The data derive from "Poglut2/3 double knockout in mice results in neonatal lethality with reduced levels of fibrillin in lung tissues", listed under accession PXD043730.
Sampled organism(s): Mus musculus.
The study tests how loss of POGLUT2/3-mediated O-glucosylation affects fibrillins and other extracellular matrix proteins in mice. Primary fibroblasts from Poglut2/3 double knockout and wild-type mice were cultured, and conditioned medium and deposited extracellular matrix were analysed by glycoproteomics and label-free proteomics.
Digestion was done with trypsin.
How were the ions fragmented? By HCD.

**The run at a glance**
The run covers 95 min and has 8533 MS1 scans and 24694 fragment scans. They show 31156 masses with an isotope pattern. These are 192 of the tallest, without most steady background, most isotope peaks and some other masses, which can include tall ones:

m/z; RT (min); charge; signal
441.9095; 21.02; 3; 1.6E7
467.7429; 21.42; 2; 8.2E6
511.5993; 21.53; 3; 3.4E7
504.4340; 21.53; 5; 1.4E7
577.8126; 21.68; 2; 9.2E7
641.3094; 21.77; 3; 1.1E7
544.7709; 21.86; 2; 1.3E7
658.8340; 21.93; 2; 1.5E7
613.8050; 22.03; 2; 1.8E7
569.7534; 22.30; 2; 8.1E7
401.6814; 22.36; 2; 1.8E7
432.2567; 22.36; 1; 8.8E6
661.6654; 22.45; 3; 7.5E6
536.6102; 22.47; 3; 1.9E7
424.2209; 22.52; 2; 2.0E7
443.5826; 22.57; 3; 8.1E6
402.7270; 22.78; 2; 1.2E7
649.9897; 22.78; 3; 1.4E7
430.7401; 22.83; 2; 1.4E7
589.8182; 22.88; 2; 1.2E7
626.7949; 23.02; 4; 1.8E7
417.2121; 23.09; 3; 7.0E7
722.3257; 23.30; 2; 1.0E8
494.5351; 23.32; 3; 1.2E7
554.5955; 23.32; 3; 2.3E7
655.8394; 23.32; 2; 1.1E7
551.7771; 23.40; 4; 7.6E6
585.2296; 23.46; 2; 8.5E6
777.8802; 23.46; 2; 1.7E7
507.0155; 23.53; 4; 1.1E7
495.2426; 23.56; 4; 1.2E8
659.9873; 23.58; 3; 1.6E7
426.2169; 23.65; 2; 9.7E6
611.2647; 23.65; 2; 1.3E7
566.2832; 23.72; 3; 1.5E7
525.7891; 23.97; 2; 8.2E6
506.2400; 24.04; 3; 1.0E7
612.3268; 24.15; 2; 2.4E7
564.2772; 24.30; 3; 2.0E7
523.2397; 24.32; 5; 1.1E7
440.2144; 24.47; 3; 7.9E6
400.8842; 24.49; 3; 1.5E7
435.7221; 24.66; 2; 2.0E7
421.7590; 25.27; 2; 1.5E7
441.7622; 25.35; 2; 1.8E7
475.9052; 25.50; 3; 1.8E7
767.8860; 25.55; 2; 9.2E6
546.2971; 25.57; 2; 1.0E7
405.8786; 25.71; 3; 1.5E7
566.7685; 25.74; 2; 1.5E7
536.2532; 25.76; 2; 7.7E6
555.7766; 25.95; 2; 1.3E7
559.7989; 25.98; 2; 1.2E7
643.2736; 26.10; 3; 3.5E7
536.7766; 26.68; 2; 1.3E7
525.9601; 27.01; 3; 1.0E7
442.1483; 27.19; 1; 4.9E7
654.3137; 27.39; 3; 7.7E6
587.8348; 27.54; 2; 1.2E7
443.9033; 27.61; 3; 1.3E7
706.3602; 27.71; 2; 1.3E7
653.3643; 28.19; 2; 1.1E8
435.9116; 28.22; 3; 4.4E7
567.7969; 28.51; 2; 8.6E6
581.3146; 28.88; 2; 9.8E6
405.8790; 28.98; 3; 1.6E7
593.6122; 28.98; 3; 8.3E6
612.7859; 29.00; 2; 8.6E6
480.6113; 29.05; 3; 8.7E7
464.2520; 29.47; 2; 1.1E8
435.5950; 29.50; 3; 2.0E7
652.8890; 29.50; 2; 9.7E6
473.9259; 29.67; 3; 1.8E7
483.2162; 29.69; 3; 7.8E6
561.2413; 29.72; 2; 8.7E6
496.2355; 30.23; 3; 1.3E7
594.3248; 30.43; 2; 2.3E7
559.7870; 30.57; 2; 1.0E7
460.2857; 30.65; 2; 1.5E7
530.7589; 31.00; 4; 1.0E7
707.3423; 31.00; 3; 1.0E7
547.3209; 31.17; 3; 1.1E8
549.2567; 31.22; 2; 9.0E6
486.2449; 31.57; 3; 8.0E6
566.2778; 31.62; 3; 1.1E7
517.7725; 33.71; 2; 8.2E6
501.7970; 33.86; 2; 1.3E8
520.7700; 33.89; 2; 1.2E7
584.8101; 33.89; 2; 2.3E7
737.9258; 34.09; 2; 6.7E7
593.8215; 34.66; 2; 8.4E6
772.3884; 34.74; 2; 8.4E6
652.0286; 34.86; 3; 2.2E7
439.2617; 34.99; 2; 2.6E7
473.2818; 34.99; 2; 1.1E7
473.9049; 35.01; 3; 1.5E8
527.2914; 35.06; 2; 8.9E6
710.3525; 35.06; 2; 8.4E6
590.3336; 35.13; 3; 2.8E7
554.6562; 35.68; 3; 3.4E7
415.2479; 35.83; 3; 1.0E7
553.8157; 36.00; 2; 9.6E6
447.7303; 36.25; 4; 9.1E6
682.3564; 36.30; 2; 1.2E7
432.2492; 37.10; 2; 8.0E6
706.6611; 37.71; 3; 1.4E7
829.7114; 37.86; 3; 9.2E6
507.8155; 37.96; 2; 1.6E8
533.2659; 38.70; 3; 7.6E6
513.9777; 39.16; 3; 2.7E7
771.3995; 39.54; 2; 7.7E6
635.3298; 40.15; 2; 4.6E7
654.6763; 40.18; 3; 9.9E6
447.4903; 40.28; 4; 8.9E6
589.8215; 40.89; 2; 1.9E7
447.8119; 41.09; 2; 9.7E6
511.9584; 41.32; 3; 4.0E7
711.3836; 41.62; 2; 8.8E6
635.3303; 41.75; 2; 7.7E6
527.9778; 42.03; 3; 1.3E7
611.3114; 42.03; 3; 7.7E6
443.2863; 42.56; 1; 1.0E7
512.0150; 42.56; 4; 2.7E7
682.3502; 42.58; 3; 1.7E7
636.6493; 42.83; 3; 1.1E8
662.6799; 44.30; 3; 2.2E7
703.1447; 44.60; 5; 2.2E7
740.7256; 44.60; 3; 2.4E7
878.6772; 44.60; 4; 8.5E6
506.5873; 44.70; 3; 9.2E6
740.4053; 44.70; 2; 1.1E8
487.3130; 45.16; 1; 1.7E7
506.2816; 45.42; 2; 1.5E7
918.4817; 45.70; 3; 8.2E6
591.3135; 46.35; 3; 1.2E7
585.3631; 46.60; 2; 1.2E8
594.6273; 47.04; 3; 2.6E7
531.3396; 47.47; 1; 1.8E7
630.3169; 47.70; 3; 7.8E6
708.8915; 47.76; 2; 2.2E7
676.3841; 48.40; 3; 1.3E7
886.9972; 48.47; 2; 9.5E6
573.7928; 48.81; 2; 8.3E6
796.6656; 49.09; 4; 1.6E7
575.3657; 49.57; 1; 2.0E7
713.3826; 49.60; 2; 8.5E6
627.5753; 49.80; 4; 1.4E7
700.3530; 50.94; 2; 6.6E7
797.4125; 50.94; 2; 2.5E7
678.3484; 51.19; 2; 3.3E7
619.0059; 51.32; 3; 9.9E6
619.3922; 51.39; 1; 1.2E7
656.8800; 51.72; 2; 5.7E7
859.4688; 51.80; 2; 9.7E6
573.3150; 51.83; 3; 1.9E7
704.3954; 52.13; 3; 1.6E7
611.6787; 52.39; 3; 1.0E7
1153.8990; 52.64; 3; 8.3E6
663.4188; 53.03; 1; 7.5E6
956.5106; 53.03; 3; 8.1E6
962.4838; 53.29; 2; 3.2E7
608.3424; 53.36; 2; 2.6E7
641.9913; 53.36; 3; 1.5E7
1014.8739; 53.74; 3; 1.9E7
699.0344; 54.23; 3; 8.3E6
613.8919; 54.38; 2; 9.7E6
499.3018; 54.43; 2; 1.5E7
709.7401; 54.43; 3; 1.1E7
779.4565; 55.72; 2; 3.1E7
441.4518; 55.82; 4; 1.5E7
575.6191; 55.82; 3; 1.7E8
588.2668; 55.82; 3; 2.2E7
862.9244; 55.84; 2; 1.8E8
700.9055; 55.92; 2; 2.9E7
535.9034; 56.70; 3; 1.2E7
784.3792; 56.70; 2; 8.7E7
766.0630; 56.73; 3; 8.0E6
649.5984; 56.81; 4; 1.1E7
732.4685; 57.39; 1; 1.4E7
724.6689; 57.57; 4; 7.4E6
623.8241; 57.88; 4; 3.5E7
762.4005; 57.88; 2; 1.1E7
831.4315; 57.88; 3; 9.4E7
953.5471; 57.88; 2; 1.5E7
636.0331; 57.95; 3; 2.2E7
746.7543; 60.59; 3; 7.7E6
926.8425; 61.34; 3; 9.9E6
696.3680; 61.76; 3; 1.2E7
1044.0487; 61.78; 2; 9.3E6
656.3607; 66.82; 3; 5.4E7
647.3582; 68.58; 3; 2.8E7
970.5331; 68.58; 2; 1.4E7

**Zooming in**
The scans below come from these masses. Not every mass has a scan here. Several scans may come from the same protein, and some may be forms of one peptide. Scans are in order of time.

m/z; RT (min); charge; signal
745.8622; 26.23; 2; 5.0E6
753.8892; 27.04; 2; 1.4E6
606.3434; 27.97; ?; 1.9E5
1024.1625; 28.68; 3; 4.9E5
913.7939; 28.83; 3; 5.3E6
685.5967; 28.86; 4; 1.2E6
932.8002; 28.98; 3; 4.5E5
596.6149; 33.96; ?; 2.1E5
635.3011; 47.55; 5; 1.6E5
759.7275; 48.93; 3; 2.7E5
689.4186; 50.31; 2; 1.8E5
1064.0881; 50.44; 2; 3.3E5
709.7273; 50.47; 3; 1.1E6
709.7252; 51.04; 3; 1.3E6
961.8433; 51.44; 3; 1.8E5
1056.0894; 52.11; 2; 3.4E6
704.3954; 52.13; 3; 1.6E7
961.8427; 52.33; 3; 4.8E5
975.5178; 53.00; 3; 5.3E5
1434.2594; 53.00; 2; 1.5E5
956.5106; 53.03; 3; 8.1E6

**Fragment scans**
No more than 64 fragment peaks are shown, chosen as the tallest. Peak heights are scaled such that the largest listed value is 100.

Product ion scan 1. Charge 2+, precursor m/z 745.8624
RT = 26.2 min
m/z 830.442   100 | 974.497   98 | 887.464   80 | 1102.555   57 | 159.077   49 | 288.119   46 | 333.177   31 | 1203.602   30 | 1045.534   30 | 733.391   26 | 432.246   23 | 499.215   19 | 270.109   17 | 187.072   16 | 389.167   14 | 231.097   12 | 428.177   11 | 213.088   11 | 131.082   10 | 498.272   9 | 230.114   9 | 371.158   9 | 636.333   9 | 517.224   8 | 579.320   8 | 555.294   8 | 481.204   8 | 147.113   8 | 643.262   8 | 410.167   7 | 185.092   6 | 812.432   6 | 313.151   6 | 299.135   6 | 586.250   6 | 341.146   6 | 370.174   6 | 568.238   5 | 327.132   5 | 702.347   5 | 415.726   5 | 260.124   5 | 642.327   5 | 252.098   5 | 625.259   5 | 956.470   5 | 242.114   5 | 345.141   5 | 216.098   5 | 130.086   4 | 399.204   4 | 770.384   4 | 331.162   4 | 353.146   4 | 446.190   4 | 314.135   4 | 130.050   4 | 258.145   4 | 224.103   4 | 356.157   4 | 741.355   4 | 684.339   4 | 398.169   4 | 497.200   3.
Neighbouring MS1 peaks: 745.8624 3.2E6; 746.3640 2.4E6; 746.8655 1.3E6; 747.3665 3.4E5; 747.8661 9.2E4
Hits:
* TGETGASGPPGFVGEK - almost certain
Annotation: [(147.113, "y1"), (333.177, "y3"), (432.246, "y4"), (579.320, "y5"), (636.333, "y6"), (733.391, "y7"), (830.442, "y8"), (415.726, "y8²⁺"), (887.464, "y9"), (974.497, "y10"), (1045.534, "y11"), (1102.555, "y12"), (1203.602, "y13"), (159.077, "b2"), (288.119, "b3"), (389.167, "b4"), (446.190, "b5"), (517.224, "b6"), (130.086, "y1-NH3"), (258.145, "y2-H2O"), (812.432, "y8-H2O"), (270.109, "b3-H2O"), (371.158, "b4-H2O"), (428.177, "b5-H2O"), (499.215, "b6-H2O"), (586.250, "b7-H2O"), (131.082, "a2"), (260.124, "a3"), (187.072, "internal GE"), (213.088, "internal ET-H2O"), (216.098, "internal GAS"), (224.103, "internal SGP-H2O"), (230.114, "internal TGA"), (231.097, "internal ET"), (242.114, "internal SGP"), (313.151, "internal ASGP"), (345.141, "internal GETG"), (399.204, "internal PPGF"), (498.272, "internal PPGFV"), (555.294, "internal PPGFVG")]

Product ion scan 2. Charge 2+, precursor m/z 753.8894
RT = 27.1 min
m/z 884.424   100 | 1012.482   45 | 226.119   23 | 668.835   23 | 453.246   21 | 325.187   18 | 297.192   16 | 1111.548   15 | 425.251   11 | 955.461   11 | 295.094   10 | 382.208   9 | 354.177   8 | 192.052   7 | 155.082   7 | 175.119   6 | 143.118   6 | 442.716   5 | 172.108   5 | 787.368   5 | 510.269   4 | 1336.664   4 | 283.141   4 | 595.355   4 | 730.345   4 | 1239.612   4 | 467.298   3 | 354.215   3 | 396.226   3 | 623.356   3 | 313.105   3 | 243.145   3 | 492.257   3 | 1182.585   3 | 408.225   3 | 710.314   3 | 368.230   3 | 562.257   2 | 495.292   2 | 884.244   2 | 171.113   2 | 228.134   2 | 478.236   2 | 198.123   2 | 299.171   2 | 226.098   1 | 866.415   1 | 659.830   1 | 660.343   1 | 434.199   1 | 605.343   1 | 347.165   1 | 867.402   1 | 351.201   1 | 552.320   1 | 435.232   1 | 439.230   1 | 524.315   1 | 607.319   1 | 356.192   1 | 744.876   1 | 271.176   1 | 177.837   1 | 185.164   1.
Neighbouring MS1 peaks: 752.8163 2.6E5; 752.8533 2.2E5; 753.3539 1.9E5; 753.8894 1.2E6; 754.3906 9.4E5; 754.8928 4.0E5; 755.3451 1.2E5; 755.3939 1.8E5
Hits:
* GIPGAVGAPGPAGASGDR - almost certain
Annotation: [(175.119, "y1"), (347.165, "y3"), (434.199, "y4"), (562.257, "y6"), (730.345, "y8"), (787.368, "y9"), (884.424, "y10"), (442.716, "y10²⁺"), (955.461, "y11"), (478.236, "y11²⁺"), (1012.482, "y12"), (1111.548, "y13"), (1182.585, "y14"), (1239.612, "y15"), (1336.664, "y16"), (668.835, "y16²⁺"), (171.113, "b2"), (325.187, "b4"), (396.226, "b5"), (495.292, "b6"), (552.320, "b7"), (623.356, "b8"), (866.415, "y10-H2O"), (867.402, "y10-NH3"), (659.830, "y16-H2O²⁺"), (605.343, "b8-H2O"), (143.118, "a2"), (297.192, "a4"), (368.230, "a5"), (467.298, "a6"), (595.355, "a8"), (744.876, "p-H2O²⁺"), (155.082, "internal PG"), (226.119, "internal PGA"), (228.134, "internal GAV"), (283.141, "internal GAPG"), (299.171, "internal AVGA"), (382.208, "internal PGAVG"), (453.246, "internal PGAVGA")]

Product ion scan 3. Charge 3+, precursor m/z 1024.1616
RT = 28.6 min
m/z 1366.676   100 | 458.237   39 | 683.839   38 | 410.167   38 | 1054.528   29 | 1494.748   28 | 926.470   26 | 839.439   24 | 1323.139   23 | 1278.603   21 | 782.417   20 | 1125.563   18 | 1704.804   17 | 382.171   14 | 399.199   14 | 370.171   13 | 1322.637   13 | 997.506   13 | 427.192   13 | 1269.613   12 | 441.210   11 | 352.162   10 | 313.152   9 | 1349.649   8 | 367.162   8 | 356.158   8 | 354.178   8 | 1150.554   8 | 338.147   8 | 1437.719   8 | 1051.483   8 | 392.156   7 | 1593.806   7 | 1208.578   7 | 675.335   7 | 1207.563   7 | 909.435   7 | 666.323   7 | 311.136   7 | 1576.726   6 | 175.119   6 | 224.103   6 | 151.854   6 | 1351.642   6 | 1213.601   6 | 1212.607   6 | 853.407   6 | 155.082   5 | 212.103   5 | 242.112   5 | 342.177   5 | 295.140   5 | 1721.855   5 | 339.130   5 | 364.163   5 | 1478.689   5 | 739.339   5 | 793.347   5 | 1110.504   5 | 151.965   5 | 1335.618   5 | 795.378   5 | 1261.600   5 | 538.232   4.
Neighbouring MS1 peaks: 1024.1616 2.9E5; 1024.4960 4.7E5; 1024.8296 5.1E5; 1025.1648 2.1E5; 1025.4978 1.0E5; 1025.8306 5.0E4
Hits:
* (+57.02)-GPSGAPGPDGNKGEAGAVGAPGSAGASGPGGLPGER - about even
Annotation: [(175.119, "y1"), (458.237, "y4"), (782.417, "y8"), (839.439, "y9"), (926.470, "y10"), (997.506, "y11"), (1054.528, "y12"), (1125.563, "y13"), (1212.607, "y14"), (1269.613, "y15"), (1366.676, "y16"), (683.839, "y16²⁺"), (1437.719, "y17"), (1494.748, "y18"), (1593.806, "y19"), (1721.855, "y21"), (1322.637, "y31²⁺"), (212.103, "b2"), (356.158, "b4"), (427.192, "b5"), (793.347, "b9"), (739.339, "b17²⁺"), (1576.726, "b18"), (1704.804, "b20"), (441.210, "y4-NH3"), (909.435, "y10-NH3"), (1349.649, "y16-NH3"), (675.335, "y16-NH3²⁺"), (338.147, "b4-H2O"), (399.199, "a5"), (155.082, "internal PG"), (224.103, "internal PSG-H2O"), (242.112, "internal PSG"), (313.152, "internal PSGA"), (367.162, "internal PGPD"), (370.171, "internal PGSAG"), (1213.601, "y14 isotope"), (1323.139, "y31²⁺ isotope")]

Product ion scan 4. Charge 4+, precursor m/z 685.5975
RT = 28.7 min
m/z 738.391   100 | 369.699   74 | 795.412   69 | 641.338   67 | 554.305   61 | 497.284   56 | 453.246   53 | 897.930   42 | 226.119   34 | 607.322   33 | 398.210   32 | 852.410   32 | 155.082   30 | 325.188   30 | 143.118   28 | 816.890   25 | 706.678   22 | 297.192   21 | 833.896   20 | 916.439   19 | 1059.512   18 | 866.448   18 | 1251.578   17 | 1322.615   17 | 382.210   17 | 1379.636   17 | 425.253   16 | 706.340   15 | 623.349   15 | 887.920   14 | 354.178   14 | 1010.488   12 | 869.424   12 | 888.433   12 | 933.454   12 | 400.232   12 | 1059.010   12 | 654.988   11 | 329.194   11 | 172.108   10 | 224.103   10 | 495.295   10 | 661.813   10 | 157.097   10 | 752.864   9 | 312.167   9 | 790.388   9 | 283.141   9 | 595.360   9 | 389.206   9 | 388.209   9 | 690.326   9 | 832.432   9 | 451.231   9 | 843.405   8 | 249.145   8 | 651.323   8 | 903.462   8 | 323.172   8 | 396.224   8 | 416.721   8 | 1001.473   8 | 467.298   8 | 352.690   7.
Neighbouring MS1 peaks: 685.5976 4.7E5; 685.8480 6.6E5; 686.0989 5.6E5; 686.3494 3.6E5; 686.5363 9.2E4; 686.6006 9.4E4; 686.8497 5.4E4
Relative to scan 2, this peptide measures about 1232.60 Da heavier. Shared peaks include that scan's b4, b5, b6 and b8. Moved by the same mass, divided by the ion's charge: scan 2's y10²⁺ to 1059.010 (y25²⁺ here).
Hits:
* GIPGAVGAPGPAGASGDRGEAGAAGPSGPAGPR - almost certain
Annotation: [(329.194, "y3"), (400.232, "y4"), (497.284, "y5"), (249.145, "y5²⁺"), (554.305, "y6"), (641.338, "y7"), (738.391, "y8"), (369.699, "y8²⁺"), (795.412, "y9"), (398.210, "y9²⁺"), (866.448, "y10"), (790.388, "y18²⁺"), (833.896, "y19²⁺"), (869.424, "y20²⁺"), (897.930, "y21²⁺"), (933.454, "y22²⁺"), (654.988, "y23³⁺"), (1010.488, "y24²⁺"), (1059.010, "y25²⁺"), (706.340, "y25³⁺"), (325.188, "b4"), (396.224, "b5"), (495.295, "b6"), (623.349, "b8"), (312.167, "y3-NH3"), (389.206, "y9-H2O²⁺"), (752.864, "y17-H2O²⁺"), (143.118, "a2"), (297.192, "a4"), (467.298, "a6"), (595.360, "a8"), (155.082, "internal PG"), (157.097, "internal VG"), (226.119, "internal PGA"), (283.141, "internal GAPG"), (323.172, "internal APGP"), (382.210, "internal PGAVG"), (451.231, "internal PGPAGA"), (453.246, "internal PGAVGA"), (706.678, "y25³⁺ isotope"), (1059.512, "y25²⁺ isotope")]

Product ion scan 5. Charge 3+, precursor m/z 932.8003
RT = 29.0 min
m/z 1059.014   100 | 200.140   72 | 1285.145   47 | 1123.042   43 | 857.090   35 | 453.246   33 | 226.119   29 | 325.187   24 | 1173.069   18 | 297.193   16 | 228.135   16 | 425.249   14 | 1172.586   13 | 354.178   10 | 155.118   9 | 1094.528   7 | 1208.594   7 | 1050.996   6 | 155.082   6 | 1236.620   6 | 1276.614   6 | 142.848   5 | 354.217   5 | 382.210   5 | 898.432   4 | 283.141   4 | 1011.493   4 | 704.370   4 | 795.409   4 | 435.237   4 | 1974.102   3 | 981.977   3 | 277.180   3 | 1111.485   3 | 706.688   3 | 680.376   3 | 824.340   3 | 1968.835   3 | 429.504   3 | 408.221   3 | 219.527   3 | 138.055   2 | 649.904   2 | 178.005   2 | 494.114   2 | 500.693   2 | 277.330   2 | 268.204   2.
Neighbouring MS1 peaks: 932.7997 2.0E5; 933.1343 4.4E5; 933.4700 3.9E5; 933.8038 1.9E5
Hits:
* (+57.02)-GIPGAVGAPGPAGASGDRGEAGAAGPSGPAGPR - about even
Annotation: [(795.409, "y9"), (704.370, "y16²⁺"), (981.977, "y23²⁺"), (1059.014, "y25²⁺"), (1094.528, "y26²⁺"), (1123.042, "y27²⁺"), (1172.586, "y28²⁺"), (1236.620, "y30²⁺"), (1285.145, "y31²⁺"), (857.090, "y31³⁺"), (228.135, "b2"), (325.187, "b3"), (382.210, "b4"), (453.246, "b5"), (680.376, "b8"), (1276.614, "y31-NH3²⁺"), (435.237, "b5-H2O"), (200.140, "a2"), (297.193, "a3"), (354.217, "a4"), (425.249, "a5"), (155.082, "internal PG"), (226.119, "internal PGA"), (283.141, "internal GAPG")]

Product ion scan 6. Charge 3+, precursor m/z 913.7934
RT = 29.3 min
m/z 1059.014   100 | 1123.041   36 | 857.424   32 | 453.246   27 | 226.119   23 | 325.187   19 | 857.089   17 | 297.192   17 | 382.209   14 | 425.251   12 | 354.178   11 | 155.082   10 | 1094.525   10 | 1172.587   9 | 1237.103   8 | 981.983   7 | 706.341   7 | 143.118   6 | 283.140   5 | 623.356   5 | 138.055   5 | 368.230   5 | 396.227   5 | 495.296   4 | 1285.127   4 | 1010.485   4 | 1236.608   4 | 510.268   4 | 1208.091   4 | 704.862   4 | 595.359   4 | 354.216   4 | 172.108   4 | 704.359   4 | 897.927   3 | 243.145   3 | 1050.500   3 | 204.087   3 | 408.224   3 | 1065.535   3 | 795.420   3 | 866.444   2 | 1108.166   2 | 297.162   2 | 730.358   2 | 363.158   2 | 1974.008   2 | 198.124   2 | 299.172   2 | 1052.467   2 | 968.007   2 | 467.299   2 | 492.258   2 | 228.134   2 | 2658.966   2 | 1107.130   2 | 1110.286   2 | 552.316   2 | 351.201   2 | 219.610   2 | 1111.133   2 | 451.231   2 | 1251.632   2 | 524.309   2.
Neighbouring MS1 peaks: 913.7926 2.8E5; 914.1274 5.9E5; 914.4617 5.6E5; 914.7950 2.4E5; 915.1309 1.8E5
Same neutral mass as scan 4, at another charge. Recurring here: that scan's b5, b6, b8, y9, y10, y21²⁺, y24²⁺ and y25²⁺.
Hits:
* GIPGAVGAPGPAGASGDRGEAGAAGPSGPAGPR - highly likely
Annotation: [(795.420, "y9"), (866.444, "y10"), (1065.535, "y13"), (1251.632, "y15"), (704.359, "y16²⁺"), (897.927, "y21²⁺"), (981.983, "y23²⁺"), (1010.485, "y24²⁺"), (1059.014, "y25²⁺"), (1094.525, "y26²⁺"), (1123.041, "y27²⁺"), (1172.587, "y28²⁺"), (1208.091, "y29²⁺"), (1236.608, "y30²⁺"), (1285.127, "y31²⁺"), (857.089, "y31³⁺"), (325.187, "b4"), (396.227, "b5"), (495.296, "b6"), (552.316, "b7"), (623.356, "b8"), (1050.500, "y25-NH3²⁺"), (143.118, "a2"), (297.192, "a4"), (368.230, "a5"), (467.299, "a6"), (595.359, "a8"), (155.082, "internal PG"), (226.119, "internal PGA"), (228.134, "internal GAV"), (283.140, "internal GAPG"), (299.172, "internal AVGA"), (382.209, "internal PGAVG"), (451.231, "internal PGPAGA"), (453.246, "internal PGAVGA"), (704.862, "y16²⁺ isotope"), (857.424, "y31³⁺ isotope"), (1237.103, "y30²⁺ isotope")]

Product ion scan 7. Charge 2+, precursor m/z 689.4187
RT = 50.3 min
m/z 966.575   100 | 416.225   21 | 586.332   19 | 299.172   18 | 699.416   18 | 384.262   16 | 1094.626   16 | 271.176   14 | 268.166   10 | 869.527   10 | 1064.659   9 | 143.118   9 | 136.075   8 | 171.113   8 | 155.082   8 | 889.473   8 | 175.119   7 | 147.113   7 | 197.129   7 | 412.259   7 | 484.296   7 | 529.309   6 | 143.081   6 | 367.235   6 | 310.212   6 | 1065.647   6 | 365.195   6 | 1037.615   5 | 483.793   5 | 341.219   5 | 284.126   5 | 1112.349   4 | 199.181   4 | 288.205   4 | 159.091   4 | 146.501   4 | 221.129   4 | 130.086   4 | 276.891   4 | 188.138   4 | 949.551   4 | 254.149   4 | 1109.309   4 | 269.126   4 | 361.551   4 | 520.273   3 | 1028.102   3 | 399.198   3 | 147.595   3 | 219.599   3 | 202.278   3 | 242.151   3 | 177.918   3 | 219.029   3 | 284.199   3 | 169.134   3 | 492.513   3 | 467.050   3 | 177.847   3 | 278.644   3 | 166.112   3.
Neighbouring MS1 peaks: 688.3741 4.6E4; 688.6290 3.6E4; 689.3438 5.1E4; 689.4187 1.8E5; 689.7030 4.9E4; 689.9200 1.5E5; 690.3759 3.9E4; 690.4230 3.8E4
Hits:
* GLLGAPGILGLPGSR - almost certain
Annotation: [(175.119, "y1"), (416.225, "y4"), (529.309, "y5"), (586.332, "y6"), (699.416, "y7"), (869.527, "y9"), (966.575, "y10"), (483.793, "y10²⁺"), (1037.615, "y11"), (1094.626, "y12"), (171.113, "b2"), (284.199, "b3"), (341.219, "b4"), (412.259, "b5"), (399.198, "y4-NH3"), (949.551, "y10-NH3"), (143.118, "a2"), (384.262, "a5"), (155.082, "internal PG"), (242.151, "internal LGA"), (268.166, "internal PGI")]

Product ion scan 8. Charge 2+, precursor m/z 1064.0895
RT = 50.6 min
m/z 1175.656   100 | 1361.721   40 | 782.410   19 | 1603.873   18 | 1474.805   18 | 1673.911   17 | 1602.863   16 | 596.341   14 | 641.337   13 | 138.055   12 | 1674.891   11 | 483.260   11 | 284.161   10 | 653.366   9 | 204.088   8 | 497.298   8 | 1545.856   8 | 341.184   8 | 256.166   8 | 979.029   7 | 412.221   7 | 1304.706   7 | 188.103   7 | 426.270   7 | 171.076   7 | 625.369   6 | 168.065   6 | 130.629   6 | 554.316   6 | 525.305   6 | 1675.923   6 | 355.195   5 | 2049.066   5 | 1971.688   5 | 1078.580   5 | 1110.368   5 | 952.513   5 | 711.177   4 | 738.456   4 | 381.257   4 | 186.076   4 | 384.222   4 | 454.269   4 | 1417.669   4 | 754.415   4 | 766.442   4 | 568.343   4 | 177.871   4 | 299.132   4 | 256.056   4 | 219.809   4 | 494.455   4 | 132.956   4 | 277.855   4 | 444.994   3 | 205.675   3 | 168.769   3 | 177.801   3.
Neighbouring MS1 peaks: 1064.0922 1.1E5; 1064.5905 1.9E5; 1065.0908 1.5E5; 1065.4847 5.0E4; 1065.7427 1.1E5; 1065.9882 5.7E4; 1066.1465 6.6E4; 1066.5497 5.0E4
Hits:
* GLP(+15.99)GIAGALGEPGPLGISGPPGAR - highly likely
Annotation: [(641.337, "y7"), (754.415, "y8"), (1175.656, "y13"), (1304.706, "y14"), (1361.721, "y15"), (1474.805, "y16"), (1545.856, "y17"), (1602.863, "y18"), (1673.911, "y19"), (979.029, "y22²⁺"), (284.161, "b3"), (341.184, "b4"), (454.269, "b5"), (525.305, "b6"), (653.366, "b8"), (766.442, "b9"), (952.513, "b11"), (256.166, "a3"), (426.270, "a5"), (625.369, "a8"), (738.456, "a9"), (171.076, "internal P(+15.99)G"), (412.221, "internal P(+15.99)GIAG"), (483.260, "internal P(+15.99)GIAGA"), (1603.873, "y18 isotope")]

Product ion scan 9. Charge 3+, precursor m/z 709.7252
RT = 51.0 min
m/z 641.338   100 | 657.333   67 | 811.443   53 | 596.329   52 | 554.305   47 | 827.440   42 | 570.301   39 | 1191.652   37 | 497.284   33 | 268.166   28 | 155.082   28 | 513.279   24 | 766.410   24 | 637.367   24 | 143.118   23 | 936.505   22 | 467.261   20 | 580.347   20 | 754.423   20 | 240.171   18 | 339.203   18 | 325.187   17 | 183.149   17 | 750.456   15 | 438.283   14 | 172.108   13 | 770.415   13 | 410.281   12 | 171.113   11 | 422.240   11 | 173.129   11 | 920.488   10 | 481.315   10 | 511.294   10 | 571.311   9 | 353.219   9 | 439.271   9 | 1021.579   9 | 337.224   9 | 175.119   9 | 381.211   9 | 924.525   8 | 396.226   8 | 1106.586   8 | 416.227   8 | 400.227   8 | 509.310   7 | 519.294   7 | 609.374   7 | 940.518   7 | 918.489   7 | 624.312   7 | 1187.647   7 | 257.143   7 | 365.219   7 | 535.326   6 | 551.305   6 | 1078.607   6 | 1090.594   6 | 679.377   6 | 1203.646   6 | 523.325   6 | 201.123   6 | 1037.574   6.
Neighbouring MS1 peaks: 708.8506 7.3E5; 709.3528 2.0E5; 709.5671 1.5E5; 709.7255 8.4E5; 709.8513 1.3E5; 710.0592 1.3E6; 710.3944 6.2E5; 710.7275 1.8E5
Hits:
* GLPGIAGALGEP(+15.99)GPLGISGPPGAR - about even
* GLPGIAGALGEPGPLGISGPP(+15.99)GAR - less likely
The peaks do not settle the modification site.
Annotation (top candidate): [(175.119, "y1"), (400.227, "y4"), (497.284, "y5"), (554.305, "y6"), (641.338, "y7"), (754.423, "y8"), (811.443, "y9"), (924.525, "y10"), (1021.579, "y11"), (511.294, "y11²⁺"), (1078.607, "y12"), (1191.652, "y13"), (596.329, "y13²⁺"), (171.113, "b2"), (268.166, "b3"), (325.187, "b4"), (509.310, "b6"), (637.367, "b8"), (750.456, "b9"), (1106.586, "b13"), (1203.646, "b14"), (624.312, "y7-NH3"), (143.118, "a2"), (240.171, "a3"), (481.315, "a6"), (609.374, "a8"), (155.082, "internal PG"), (173.129, "internal IS-CO"), (201.123, "internal IS"), (339.203, "internal PGIA"), (381.211, "internal P(+15.99)GPL"), (396.226, "internal PGIAG"), (467.261, "internal PGIAGA")]

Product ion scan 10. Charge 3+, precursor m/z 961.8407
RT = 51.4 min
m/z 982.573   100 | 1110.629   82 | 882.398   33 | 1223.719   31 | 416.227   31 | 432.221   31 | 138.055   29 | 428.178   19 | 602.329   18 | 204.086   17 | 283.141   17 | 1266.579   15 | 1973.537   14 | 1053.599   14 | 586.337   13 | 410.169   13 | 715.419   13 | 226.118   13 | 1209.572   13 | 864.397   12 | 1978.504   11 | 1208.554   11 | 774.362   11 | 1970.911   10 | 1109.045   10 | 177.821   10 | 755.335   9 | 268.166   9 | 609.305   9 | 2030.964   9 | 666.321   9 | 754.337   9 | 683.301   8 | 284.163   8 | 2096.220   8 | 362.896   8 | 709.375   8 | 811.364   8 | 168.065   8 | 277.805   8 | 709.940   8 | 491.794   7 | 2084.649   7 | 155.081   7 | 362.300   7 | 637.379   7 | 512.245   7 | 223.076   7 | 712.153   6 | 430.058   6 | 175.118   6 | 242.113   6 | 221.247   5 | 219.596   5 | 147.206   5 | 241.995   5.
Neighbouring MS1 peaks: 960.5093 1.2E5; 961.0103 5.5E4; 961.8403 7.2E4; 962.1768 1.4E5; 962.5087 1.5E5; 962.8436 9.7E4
Hits:
* GPSGEPGTAGAPGTAGPQGLLGAPGILGLP(+15.99)GSR - more likely than not
Annotation: [(175.118, "y1"), (432.221, "y4"), (602.329, "y6"), (715.419, "y7"), (982.573, "y10"), (491.794, "y10²⁺"), (1053.599, "y11"), (1110.629, "y12"), (1223.719, "y13"), (155.081, "b2"), (242.113, "b3"), (428.178, "b5"), (683.301, "b8"), (754.337, "b9"), (811.364, "b10"), (882.398, "b11"), (1208.554, "b15"), (410.169, "b5-H2O"), (864.397, "b11-H2O"), (226.118, "internal PQ"), (268.166, "internal PGI"), (283.141, "internal GPQ"), (284.163, "internal GLP(+15.99)")]

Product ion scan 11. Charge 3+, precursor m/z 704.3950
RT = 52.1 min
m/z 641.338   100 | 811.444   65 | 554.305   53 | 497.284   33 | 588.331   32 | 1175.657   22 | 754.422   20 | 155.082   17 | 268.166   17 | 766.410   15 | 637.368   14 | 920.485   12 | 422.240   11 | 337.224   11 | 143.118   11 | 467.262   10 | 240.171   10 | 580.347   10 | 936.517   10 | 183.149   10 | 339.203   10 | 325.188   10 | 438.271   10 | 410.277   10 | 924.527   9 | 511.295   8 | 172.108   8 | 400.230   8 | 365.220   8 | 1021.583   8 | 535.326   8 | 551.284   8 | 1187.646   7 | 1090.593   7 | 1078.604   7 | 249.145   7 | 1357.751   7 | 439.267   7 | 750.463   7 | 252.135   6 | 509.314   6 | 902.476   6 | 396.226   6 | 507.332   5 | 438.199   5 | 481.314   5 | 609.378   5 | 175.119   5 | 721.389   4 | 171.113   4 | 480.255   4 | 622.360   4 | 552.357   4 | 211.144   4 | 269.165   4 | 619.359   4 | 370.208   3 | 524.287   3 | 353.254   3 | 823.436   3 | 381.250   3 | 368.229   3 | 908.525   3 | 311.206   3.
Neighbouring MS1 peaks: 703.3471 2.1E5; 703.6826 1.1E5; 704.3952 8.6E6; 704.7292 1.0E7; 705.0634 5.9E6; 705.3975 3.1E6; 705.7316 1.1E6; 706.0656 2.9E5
Against scan 8, this peptide measures about 16.00 Da lighter. The peaks in common include that scan's y7, y8 and y13. Shifted by that mass: that scan's b3 to 268.166, b4 to 325.188, b5 to 438.271, b6 to 509.314, b8 to 637.368.
Hits:
* GLPGIAGALGEPGPLGISGPPGAR - almost certain
Annotation: [(175.119, "y1"), (400.230, "y4"), (497.284, "y5"), (249.145, "y5²⁺"), (554.305, "y6"), (641.338, "y7"), (754.422, "y8"), (811.444, "y9"), (924.527, "y10"), (1021.583, "y11"), (511.295, "y11²⁺"), (1078.604, "y12"), (1175.657, "y13"), (588.331, "y13²⁺"), (171.113, "b2"), (268.166, "b3"), (325.188, "b4"), (438.271, "b5"), (509.314, "b6"), (637.368, "b8"), (936.517, "b11"), (1090.593, "b13"), (1187.646, "b14"), (1357.751, "b16"), (480.255, "y5-NH3"), (619.359, "b8-H2O"), (143.118, "a2"), (240.171, "a3"), (410.277, "a5"), (481.314, "a6"), (908.525, "a11"), (155.082, "internal PG"), (183.149, "internal LP-CO"), (211.144, "internal LP"), (252.135, "internal PGP"), (339.203, "internal PGIA"), (365.220, "internal PGPL"), (381.250, "internal LPGI"), (396.226, "internal PGIAG"), (422.240, "internal PGPLG"), (467.262, "internal PGIAGA"), (535.326, "internal PGPLGI")]

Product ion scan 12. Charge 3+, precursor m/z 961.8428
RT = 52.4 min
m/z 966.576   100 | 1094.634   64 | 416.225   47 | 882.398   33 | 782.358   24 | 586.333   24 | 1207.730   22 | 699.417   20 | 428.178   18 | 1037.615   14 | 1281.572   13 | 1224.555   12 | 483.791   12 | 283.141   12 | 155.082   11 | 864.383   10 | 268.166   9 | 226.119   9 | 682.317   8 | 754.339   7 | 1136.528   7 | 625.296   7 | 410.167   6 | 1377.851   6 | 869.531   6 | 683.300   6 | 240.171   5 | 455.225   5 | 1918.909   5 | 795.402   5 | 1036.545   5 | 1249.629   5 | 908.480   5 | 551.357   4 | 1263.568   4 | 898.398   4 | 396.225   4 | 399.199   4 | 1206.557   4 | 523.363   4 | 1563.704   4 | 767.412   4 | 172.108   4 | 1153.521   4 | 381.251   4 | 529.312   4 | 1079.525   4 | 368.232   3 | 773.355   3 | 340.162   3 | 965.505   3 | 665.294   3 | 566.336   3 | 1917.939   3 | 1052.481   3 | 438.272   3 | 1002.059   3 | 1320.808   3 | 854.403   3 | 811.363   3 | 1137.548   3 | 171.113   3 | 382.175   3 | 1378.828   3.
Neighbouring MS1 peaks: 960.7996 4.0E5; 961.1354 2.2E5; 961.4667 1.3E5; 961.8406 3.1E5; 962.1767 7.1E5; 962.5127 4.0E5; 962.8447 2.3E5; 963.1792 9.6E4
Against scan 7, this peptide measures about 1505.68 Da heavier. Recurring here: scan 7's y5, y6, y7, y9, y10, y10²⁺, y11 and y12. Moved by the same mass: scan 7's b5 to 1917.939 (b23 here).
Hits:
* GPSGEPGTAGAP(+15.99)GTAGPQGLLGAPGILGLPGSR - more likely than not
Annotation: [(416.225, "y4"), (529.312, "y5"), (586.333, "y6"), (699.417, "y7"), (869.531, "y9"), (966.576, "y10"), (483.791, "y10²⁺"), (1037.615, "y11"), (1094.634, "y12"), (1207.730, "y13"), (1320.808, "y14"), (155.082, "b2"), (428.178, "b5"), (683.300, "b8"), (754.339, "b9"), (811.363, "b10"), (882.398, "b11"), (1052.481, "b13"), (1153.521, "b14"), (1224.555, "b15"), (1281.572, "b16"), (1563.704, "b19"), (1917.939, "b23"), (399.199, "y4-NH3"), (410.167, "b5-H2O"), (665.294, "b8-H2O"), (864.383, "b11-H2O"), (1206.557, "b15-H2O"), (1263.568, "b16-H2O"), (854.403, "a11"), (171.113, "internal GL"), (226.119, "internal PQ"), (268.166, "internal PGI"), (283.141, "internal GPQ"), (340.162, "internal GPQG"), (381.251, "internal PGIL"), (396.225, "internal PQGL"), (438.272, "internal PGILG"), (455.225, "internal PGTAGA"), (551.357, "internal PGILGL")]

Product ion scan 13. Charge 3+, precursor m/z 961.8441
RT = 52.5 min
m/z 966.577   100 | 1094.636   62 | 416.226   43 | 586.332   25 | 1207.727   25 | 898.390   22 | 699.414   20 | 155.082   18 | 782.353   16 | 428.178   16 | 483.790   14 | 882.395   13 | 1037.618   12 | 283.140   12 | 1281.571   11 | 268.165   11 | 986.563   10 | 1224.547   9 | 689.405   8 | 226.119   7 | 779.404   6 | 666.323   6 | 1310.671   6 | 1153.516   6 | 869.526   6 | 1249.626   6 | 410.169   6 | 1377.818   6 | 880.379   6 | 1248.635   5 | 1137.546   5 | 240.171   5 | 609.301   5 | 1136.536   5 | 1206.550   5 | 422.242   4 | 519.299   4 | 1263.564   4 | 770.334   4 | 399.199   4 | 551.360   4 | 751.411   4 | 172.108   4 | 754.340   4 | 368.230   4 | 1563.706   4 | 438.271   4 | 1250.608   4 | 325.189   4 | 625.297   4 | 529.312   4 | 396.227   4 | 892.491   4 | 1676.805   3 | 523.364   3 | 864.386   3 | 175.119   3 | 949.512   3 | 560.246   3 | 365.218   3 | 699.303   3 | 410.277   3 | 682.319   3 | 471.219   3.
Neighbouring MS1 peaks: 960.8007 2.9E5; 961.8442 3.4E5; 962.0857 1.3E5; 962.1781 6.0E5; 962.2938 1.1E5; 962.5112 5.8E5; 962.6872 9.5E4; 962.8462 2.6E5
Relative to scan 7, this peptide measures about 1505.69 Da heavier. The peaks in common include scan 7's y5, y6, y7, y9, y10, y10²⁺, y11 and y12. Moved by the same mass: that scan's b2 to 1676.805 (b20 here).
Hits:
* GPSGEP(+15.99)GTAGAPGTAGPQGLLGAPGILGLPGSR - about even
* GPSGEPGTAGAP(+15.99)GTAGPQGLLGAPGILGLPGSR - less likely
The peaks do not settle the modification site.
Annotation (top candidate): [(175.119, "y1"), (416.226, "y4"), (529.312, "y5"), (586.332, "y6"), (699.414, "y7"), (869.526, "y9"), (966.577, "y10"), (483.790, "y10²⁺"), (1037.618, "y11"), (1094.636, "y12"), (1207.727, "y13"), (1377.818, "y15"), (689.405, "y15²⁺"), (155.082, "b2"), (428.178, "b5"), (699.303, "b8"), (770.334, "b9"), (898.390, "b11"), (1153.516, "b14"), (1224.547, "b15"), (1281.571, "b16"), (1563.706, "b19"), (1676.805, "b20"), (399.199, "y4-NH3"), (410.169, "b5-H2O"), (880.379, "b11-H2O"), (1206.550, "b15-H2O"), (1263.564, "b16-H2O"), (226.119, "internal PQ"), (268.165, "internal PGI"), (283.140, "internal GPQ"), (325.189, "internal GLPG"), (396.227, "internal PQGL"), (438.271, "internal PGILG"), (471.219, "internal P(+15.99)GTAGA"), (551.360, "internal PGILGL")]

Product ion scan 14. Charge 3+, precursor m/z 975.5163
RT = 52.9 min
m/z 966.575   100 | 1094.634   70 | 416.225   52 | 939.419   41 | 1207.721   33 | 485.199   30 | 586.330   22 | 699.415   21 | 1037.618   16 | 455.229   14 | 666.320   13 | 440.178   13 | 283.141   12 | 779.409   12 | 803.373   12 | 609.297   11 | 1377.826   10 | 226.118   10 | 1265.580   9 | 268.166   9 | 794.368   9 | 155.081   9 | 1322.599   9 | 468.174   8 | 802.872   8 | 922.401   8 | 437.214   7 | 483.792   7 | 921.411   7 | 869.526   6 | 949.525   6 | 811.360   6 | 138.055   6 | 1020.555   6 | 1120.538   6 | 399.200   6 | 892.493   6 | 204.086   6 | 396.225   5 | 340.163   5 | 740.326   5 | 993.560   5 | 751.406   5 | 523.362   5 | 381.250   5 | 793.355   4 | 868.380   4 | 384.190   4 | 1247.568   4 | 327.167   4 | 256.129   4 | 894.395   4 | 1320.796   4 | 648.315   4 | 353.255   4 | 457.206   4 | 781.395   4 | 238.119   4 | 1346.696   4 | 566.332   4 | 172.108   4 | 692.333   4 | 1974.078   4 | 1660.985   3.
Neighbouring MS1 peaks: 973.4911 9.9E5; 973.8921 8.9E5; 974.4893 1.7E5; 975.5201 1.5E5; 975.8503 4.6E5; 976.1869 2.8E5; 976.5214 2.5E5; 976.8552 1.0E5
Hits:
* (+57.02)-GPSGEPGTAGAPGTAGPQGLLGAPGILGLPGSR - less likely
* GPSGE(+57.02)PGTAGAPGTAGPQGLLGAPGILGLPGSR - less likely
The peaks do not settle the modification site.
Annotation (top candidate): [(416.225, "y4"), (586.330, "y6"), (699.415, "y7"), (869.526, "y9"), (966.575, "y10"), (483.792, "y10²⁺"), (1037.618, "y11"), (1094.634, "y12"), (1207.721, "y13"), (1320.796, "y14"), (1377.826, "y15"), (993.560, "y22²⁺"), (485.199, "b5"), (740.326, "b8"), (811.360, "b9"), (868.380, "b10"), (939.419, "b11"), (1265.580, "b15"), (1322.599, "b16"), (399.200, "y4-NH3"), (793.355, "b9-H2O"), (921.411, "b11-H2O"), (1247.568, "b15-H2O"), (457.206, "a5"), (155.081, "internal PG"), (226.118, "internal PQ"), (238.119, "internal PGT-H2O"), (256.129, "internal PGT"), (268.166, "internal PGI"), (283.141, "internal GPQ"), (327.167, "internal PGTA"), (340.163, "internal GPQG"), (381.250, "internal PGIL"), (384.190, "internal PGTAG"), (396.225, "internal PQGL"), (455.229, "internal PGTAGA"), (566.332, "internal PQGLLG")]

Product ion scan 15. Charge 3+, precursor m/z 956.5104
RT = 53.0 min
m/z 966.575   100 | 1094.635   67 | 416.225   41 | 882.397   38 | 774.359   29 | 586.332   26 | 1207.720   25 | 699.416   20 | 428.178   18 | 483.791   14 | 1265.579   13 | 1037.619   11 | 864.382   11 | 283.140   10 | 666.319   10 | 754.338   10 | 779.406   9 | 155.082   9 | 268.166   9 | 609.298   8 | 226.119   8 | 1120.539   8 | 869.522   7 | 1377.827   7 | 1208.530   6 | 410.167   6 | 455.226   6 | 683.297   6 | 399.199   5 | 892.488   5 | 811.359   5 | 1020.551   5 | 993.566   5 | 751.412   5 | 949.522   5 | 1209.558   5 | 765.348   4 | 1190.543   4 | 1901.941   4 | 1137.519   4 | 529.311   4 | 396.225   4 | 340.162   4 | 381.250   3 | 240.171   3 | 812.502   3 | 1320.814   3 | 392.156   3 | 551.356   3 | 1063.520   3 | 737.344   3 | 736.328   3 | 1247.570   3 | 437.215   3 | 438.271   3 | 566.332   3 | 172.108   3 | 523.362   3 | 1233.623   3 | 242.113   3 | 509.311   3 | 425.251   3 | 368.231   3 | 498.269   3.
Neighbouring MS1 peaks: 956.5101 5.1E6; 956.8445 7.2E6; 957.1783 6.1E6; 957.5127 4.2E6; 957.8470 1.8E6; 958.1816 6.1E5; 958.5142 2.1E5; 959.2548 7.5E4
Against scan 7, the neutral mass is about 1489.69 Da heavier. The peaks in common include scan 7's y5, y6, y7, y9, y10, y10²⁺, y11 and y12. Moved by the same mass: that scan's b5 to 1901.941 (b23 here).
Hits:
* GPSGEPGTAGAPGTAGPQGLLGAPGILGLPGSR - almost certain
Annotation: [(416.225, "y4"), (529.311, "y5"), (586.332, "y6"), (699.416, "y7"), (812.502, "y8"), (869.522, "y9"), (966.575, "y10"), (483.791, "y10²⁺"), (1037.619, "y11"), (1094.635, "y12"), (1207.720, "y13"), (1320.814, "y14"), (1377.827, "y15"), (993.566, "y22²⁺"), (155.082, "b2"), (242.113, "b3"), (428.178, "b5"), (683.297, "b8"), (754.338, "b9"), (811.359, "b10"), (882.397, "b11"), (1137.519, "b14"), (1265.579, "b16"), (1901.941, "b23"), (399.199, "y4-NH3"), (410.167, "b5-H2O"), (736.328, "b9-H2O"), (864.382, "b11-H2O"), (1190.543, "b15-H2O"), (1247.570, "b16-H2O"), (226.119, "internal PQ"), (268.166, "internal PGI"), (283.140, "internal GPQ"), (340.162, "internal GPQG"), (381.250, "internal PGIL"), (396.225, "internal PQGL"), (438.271, "internal PGILG"), (455.226, "internal PGTAGA"), (509.311, "internal PQGLL"), (551.356, "internal PGILGL"), (566.332, "internal PQGLLG")]

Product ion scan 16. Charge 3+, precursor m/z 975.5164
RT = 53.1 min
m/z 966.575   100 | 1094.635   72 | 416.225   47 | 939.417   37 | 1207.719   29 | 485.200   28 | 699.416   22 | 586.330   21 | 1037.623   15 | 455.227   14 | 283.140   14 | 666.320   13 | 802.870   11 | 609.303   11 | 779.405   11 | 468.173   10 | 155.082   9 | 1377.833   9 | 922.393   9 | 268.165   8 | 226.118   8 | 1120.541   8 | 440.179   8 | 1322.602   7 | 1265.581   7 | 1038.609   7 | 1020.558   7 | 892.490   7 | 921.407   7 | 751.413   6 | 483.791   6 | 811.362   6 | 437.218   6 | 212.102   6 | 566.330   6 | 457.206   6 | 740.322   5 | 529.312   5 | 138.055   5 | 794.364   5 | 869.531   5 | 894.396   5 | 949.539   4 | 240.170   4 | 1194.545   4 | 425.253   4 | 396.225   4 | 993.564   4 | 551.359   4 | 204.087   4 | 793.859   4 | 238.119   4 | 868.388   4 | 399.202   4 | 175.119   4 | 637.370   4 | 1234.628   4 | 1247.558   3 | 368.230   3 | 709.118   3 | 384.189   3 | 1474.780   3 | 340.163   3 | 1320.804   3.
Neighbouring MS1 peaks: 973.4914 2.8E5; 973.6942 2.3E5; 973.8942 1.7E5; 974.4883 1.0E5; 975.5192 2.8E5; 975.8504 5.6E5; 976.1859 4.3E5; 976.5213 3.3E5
Relative to scan 15, this peptide measures about 57.02 Da heavier. The peaks in common include scan 15's y10, y10²⁺, y11, y12, y13, y14, y15 and y22²⁺. Moved by the same mass: scan 15's b2 to 212.102, b5 to 485.200, b8 to 740.322, b9 to 811.362, b10 to 868.388.
Hits:
* (+57.02)-GPSGEPGTAGAPGTAGPQGLLGAPGILGLPGSR - about even
* GPSGE(+57.02)PGTAGAPGTAGPQGLLGAPGILGLPGSR - less likely
The peaks do not settle the modification site.
Annotation (top candidate): [(175.119, "y1"), (416.225, "y4"), (529.312, "y5"), (586.330, "y6"), (699.416, "y7"), (869.531, "y9"), (966.575, "y10"), (483.791, "y10²⁺"), (1037.623, "y11"), (1094.635, "y12"), (1207.719, "y13"), (1320.804, "y14"), (1377.833, "y15"), (993.564, "y22²⁺"), (212.102, "b2"), (485.200, "b5"), (740.322, "b8"), (811.362, "b9"), (868.388, "b10"), (939.417, "b11"), (1194.545, "b14"), (1265.581, "b15"), (1322.602, "b16"), (399.202, "y4-NH3"), (949.539, "y10-NH3"), (1020.558, "y23-NH3²⁺"), (921.407, "b11-H2O"), (1247.558, "b15-H2O"), (457.206, "a5"), (155.082, "internal PG"), (226.118, "internal PQ"), (268.165, "internal PGI"), (283.140, "internal GPQ"), (340.163, "internal GPQG"), (384.189, "internal PGTAG"), (396.225, "internal PQGL"), (455.227, "internal PGTAGA"), (551.359, "internal PGILGL"), (566.330, "internal PQGLLG")]

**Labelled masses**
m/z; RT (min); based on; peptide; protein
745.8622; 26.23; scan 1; TGETGASGPPGFVGEK; Col1a2
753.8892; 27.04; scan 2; GIPGAVGAPGPAGASGDR; Col1a2
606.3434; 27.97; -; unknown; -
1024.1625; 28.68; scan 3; (+57.02)-GPSGAPGPDGNKGEAGAVGAPGSAGASGPGGLPGER (uncertain); Col1a2, if the peptide is right
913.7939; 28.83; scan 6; GIPGAVGAPGPAGASGDRGEAGAAGPSGPAGPR; Col1a2
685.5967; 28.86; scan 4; GIPGAVGAPGPAGASGDRGEAGAAGPSGPAGPR; Col1a2
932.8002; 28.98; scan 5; (+57.02)-GIPGAVGAPGPAGASGDRGEAGAAGPSGPAGPR (only a guess); Col1a2, if the peptide is right
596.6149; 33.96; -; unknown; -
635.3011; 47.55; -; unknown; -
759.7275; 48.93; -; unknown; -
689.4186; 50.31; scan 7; GLLGAPGILGLPGSR; Col1a2
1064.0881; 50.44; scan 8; GLP(+15.99)GIAGALGEPGPLGISGPPGAR; Col1a2
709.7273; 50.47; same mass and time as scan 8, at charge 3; GLP(+15.99)GIAGALGEPGPLGISGPPGAR; Col1a2
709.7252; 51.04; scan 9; GLPGIAGALGEP(+15.99)GPLGISGPPGAR (only a guess); Col1a2, if the peptide is right
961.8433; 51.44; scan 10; GPSGEPGTAGAPGTAGPQGLLGAPGILGLP(+15.99)GSR (uncertain); Col1a2, if the peptide is right
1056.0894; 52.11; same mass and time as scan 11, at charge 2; GLPGIAGALGEPGPLGISGPPGAR; Col1a2
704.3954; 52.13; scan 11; GLPGIAGALGEPGPLGISGPPGAR; Col1a2
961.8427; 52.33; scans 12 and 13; GPSGEPGTAGAP(+15.99)GTAGPQGLLGAPGILGLPGSR (uncertain); Col1a2, if the peptide is right
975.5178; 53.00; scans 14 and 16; (+57.02)-GPSGEPGTAGAPGTAGPQGLLGAPGILGLPGSR (uncertain); Col1a2, if the peptide is right
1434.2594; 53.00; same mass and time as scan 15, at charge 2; GPSGEPGTAGAPGTAGPQGLLGAPGILGLPGSR; Col1a2
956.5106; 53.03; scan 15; GPSGEPGTAGAPGTAGPQGLLGAPGILGLPGSR; Col1a2

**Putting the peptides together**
- Scans 1, 2, 4, 6, 7, 8, 11 and 15: 6 peptides of Collagen alpha-2(I) chain (Col1a2, Q01149). These scans cover residues 682-714, 837-885 and 889-912 of its 1372 residues. Scans 3, 5, 9, 10, 12, 13, 14 and 16 may belong here too.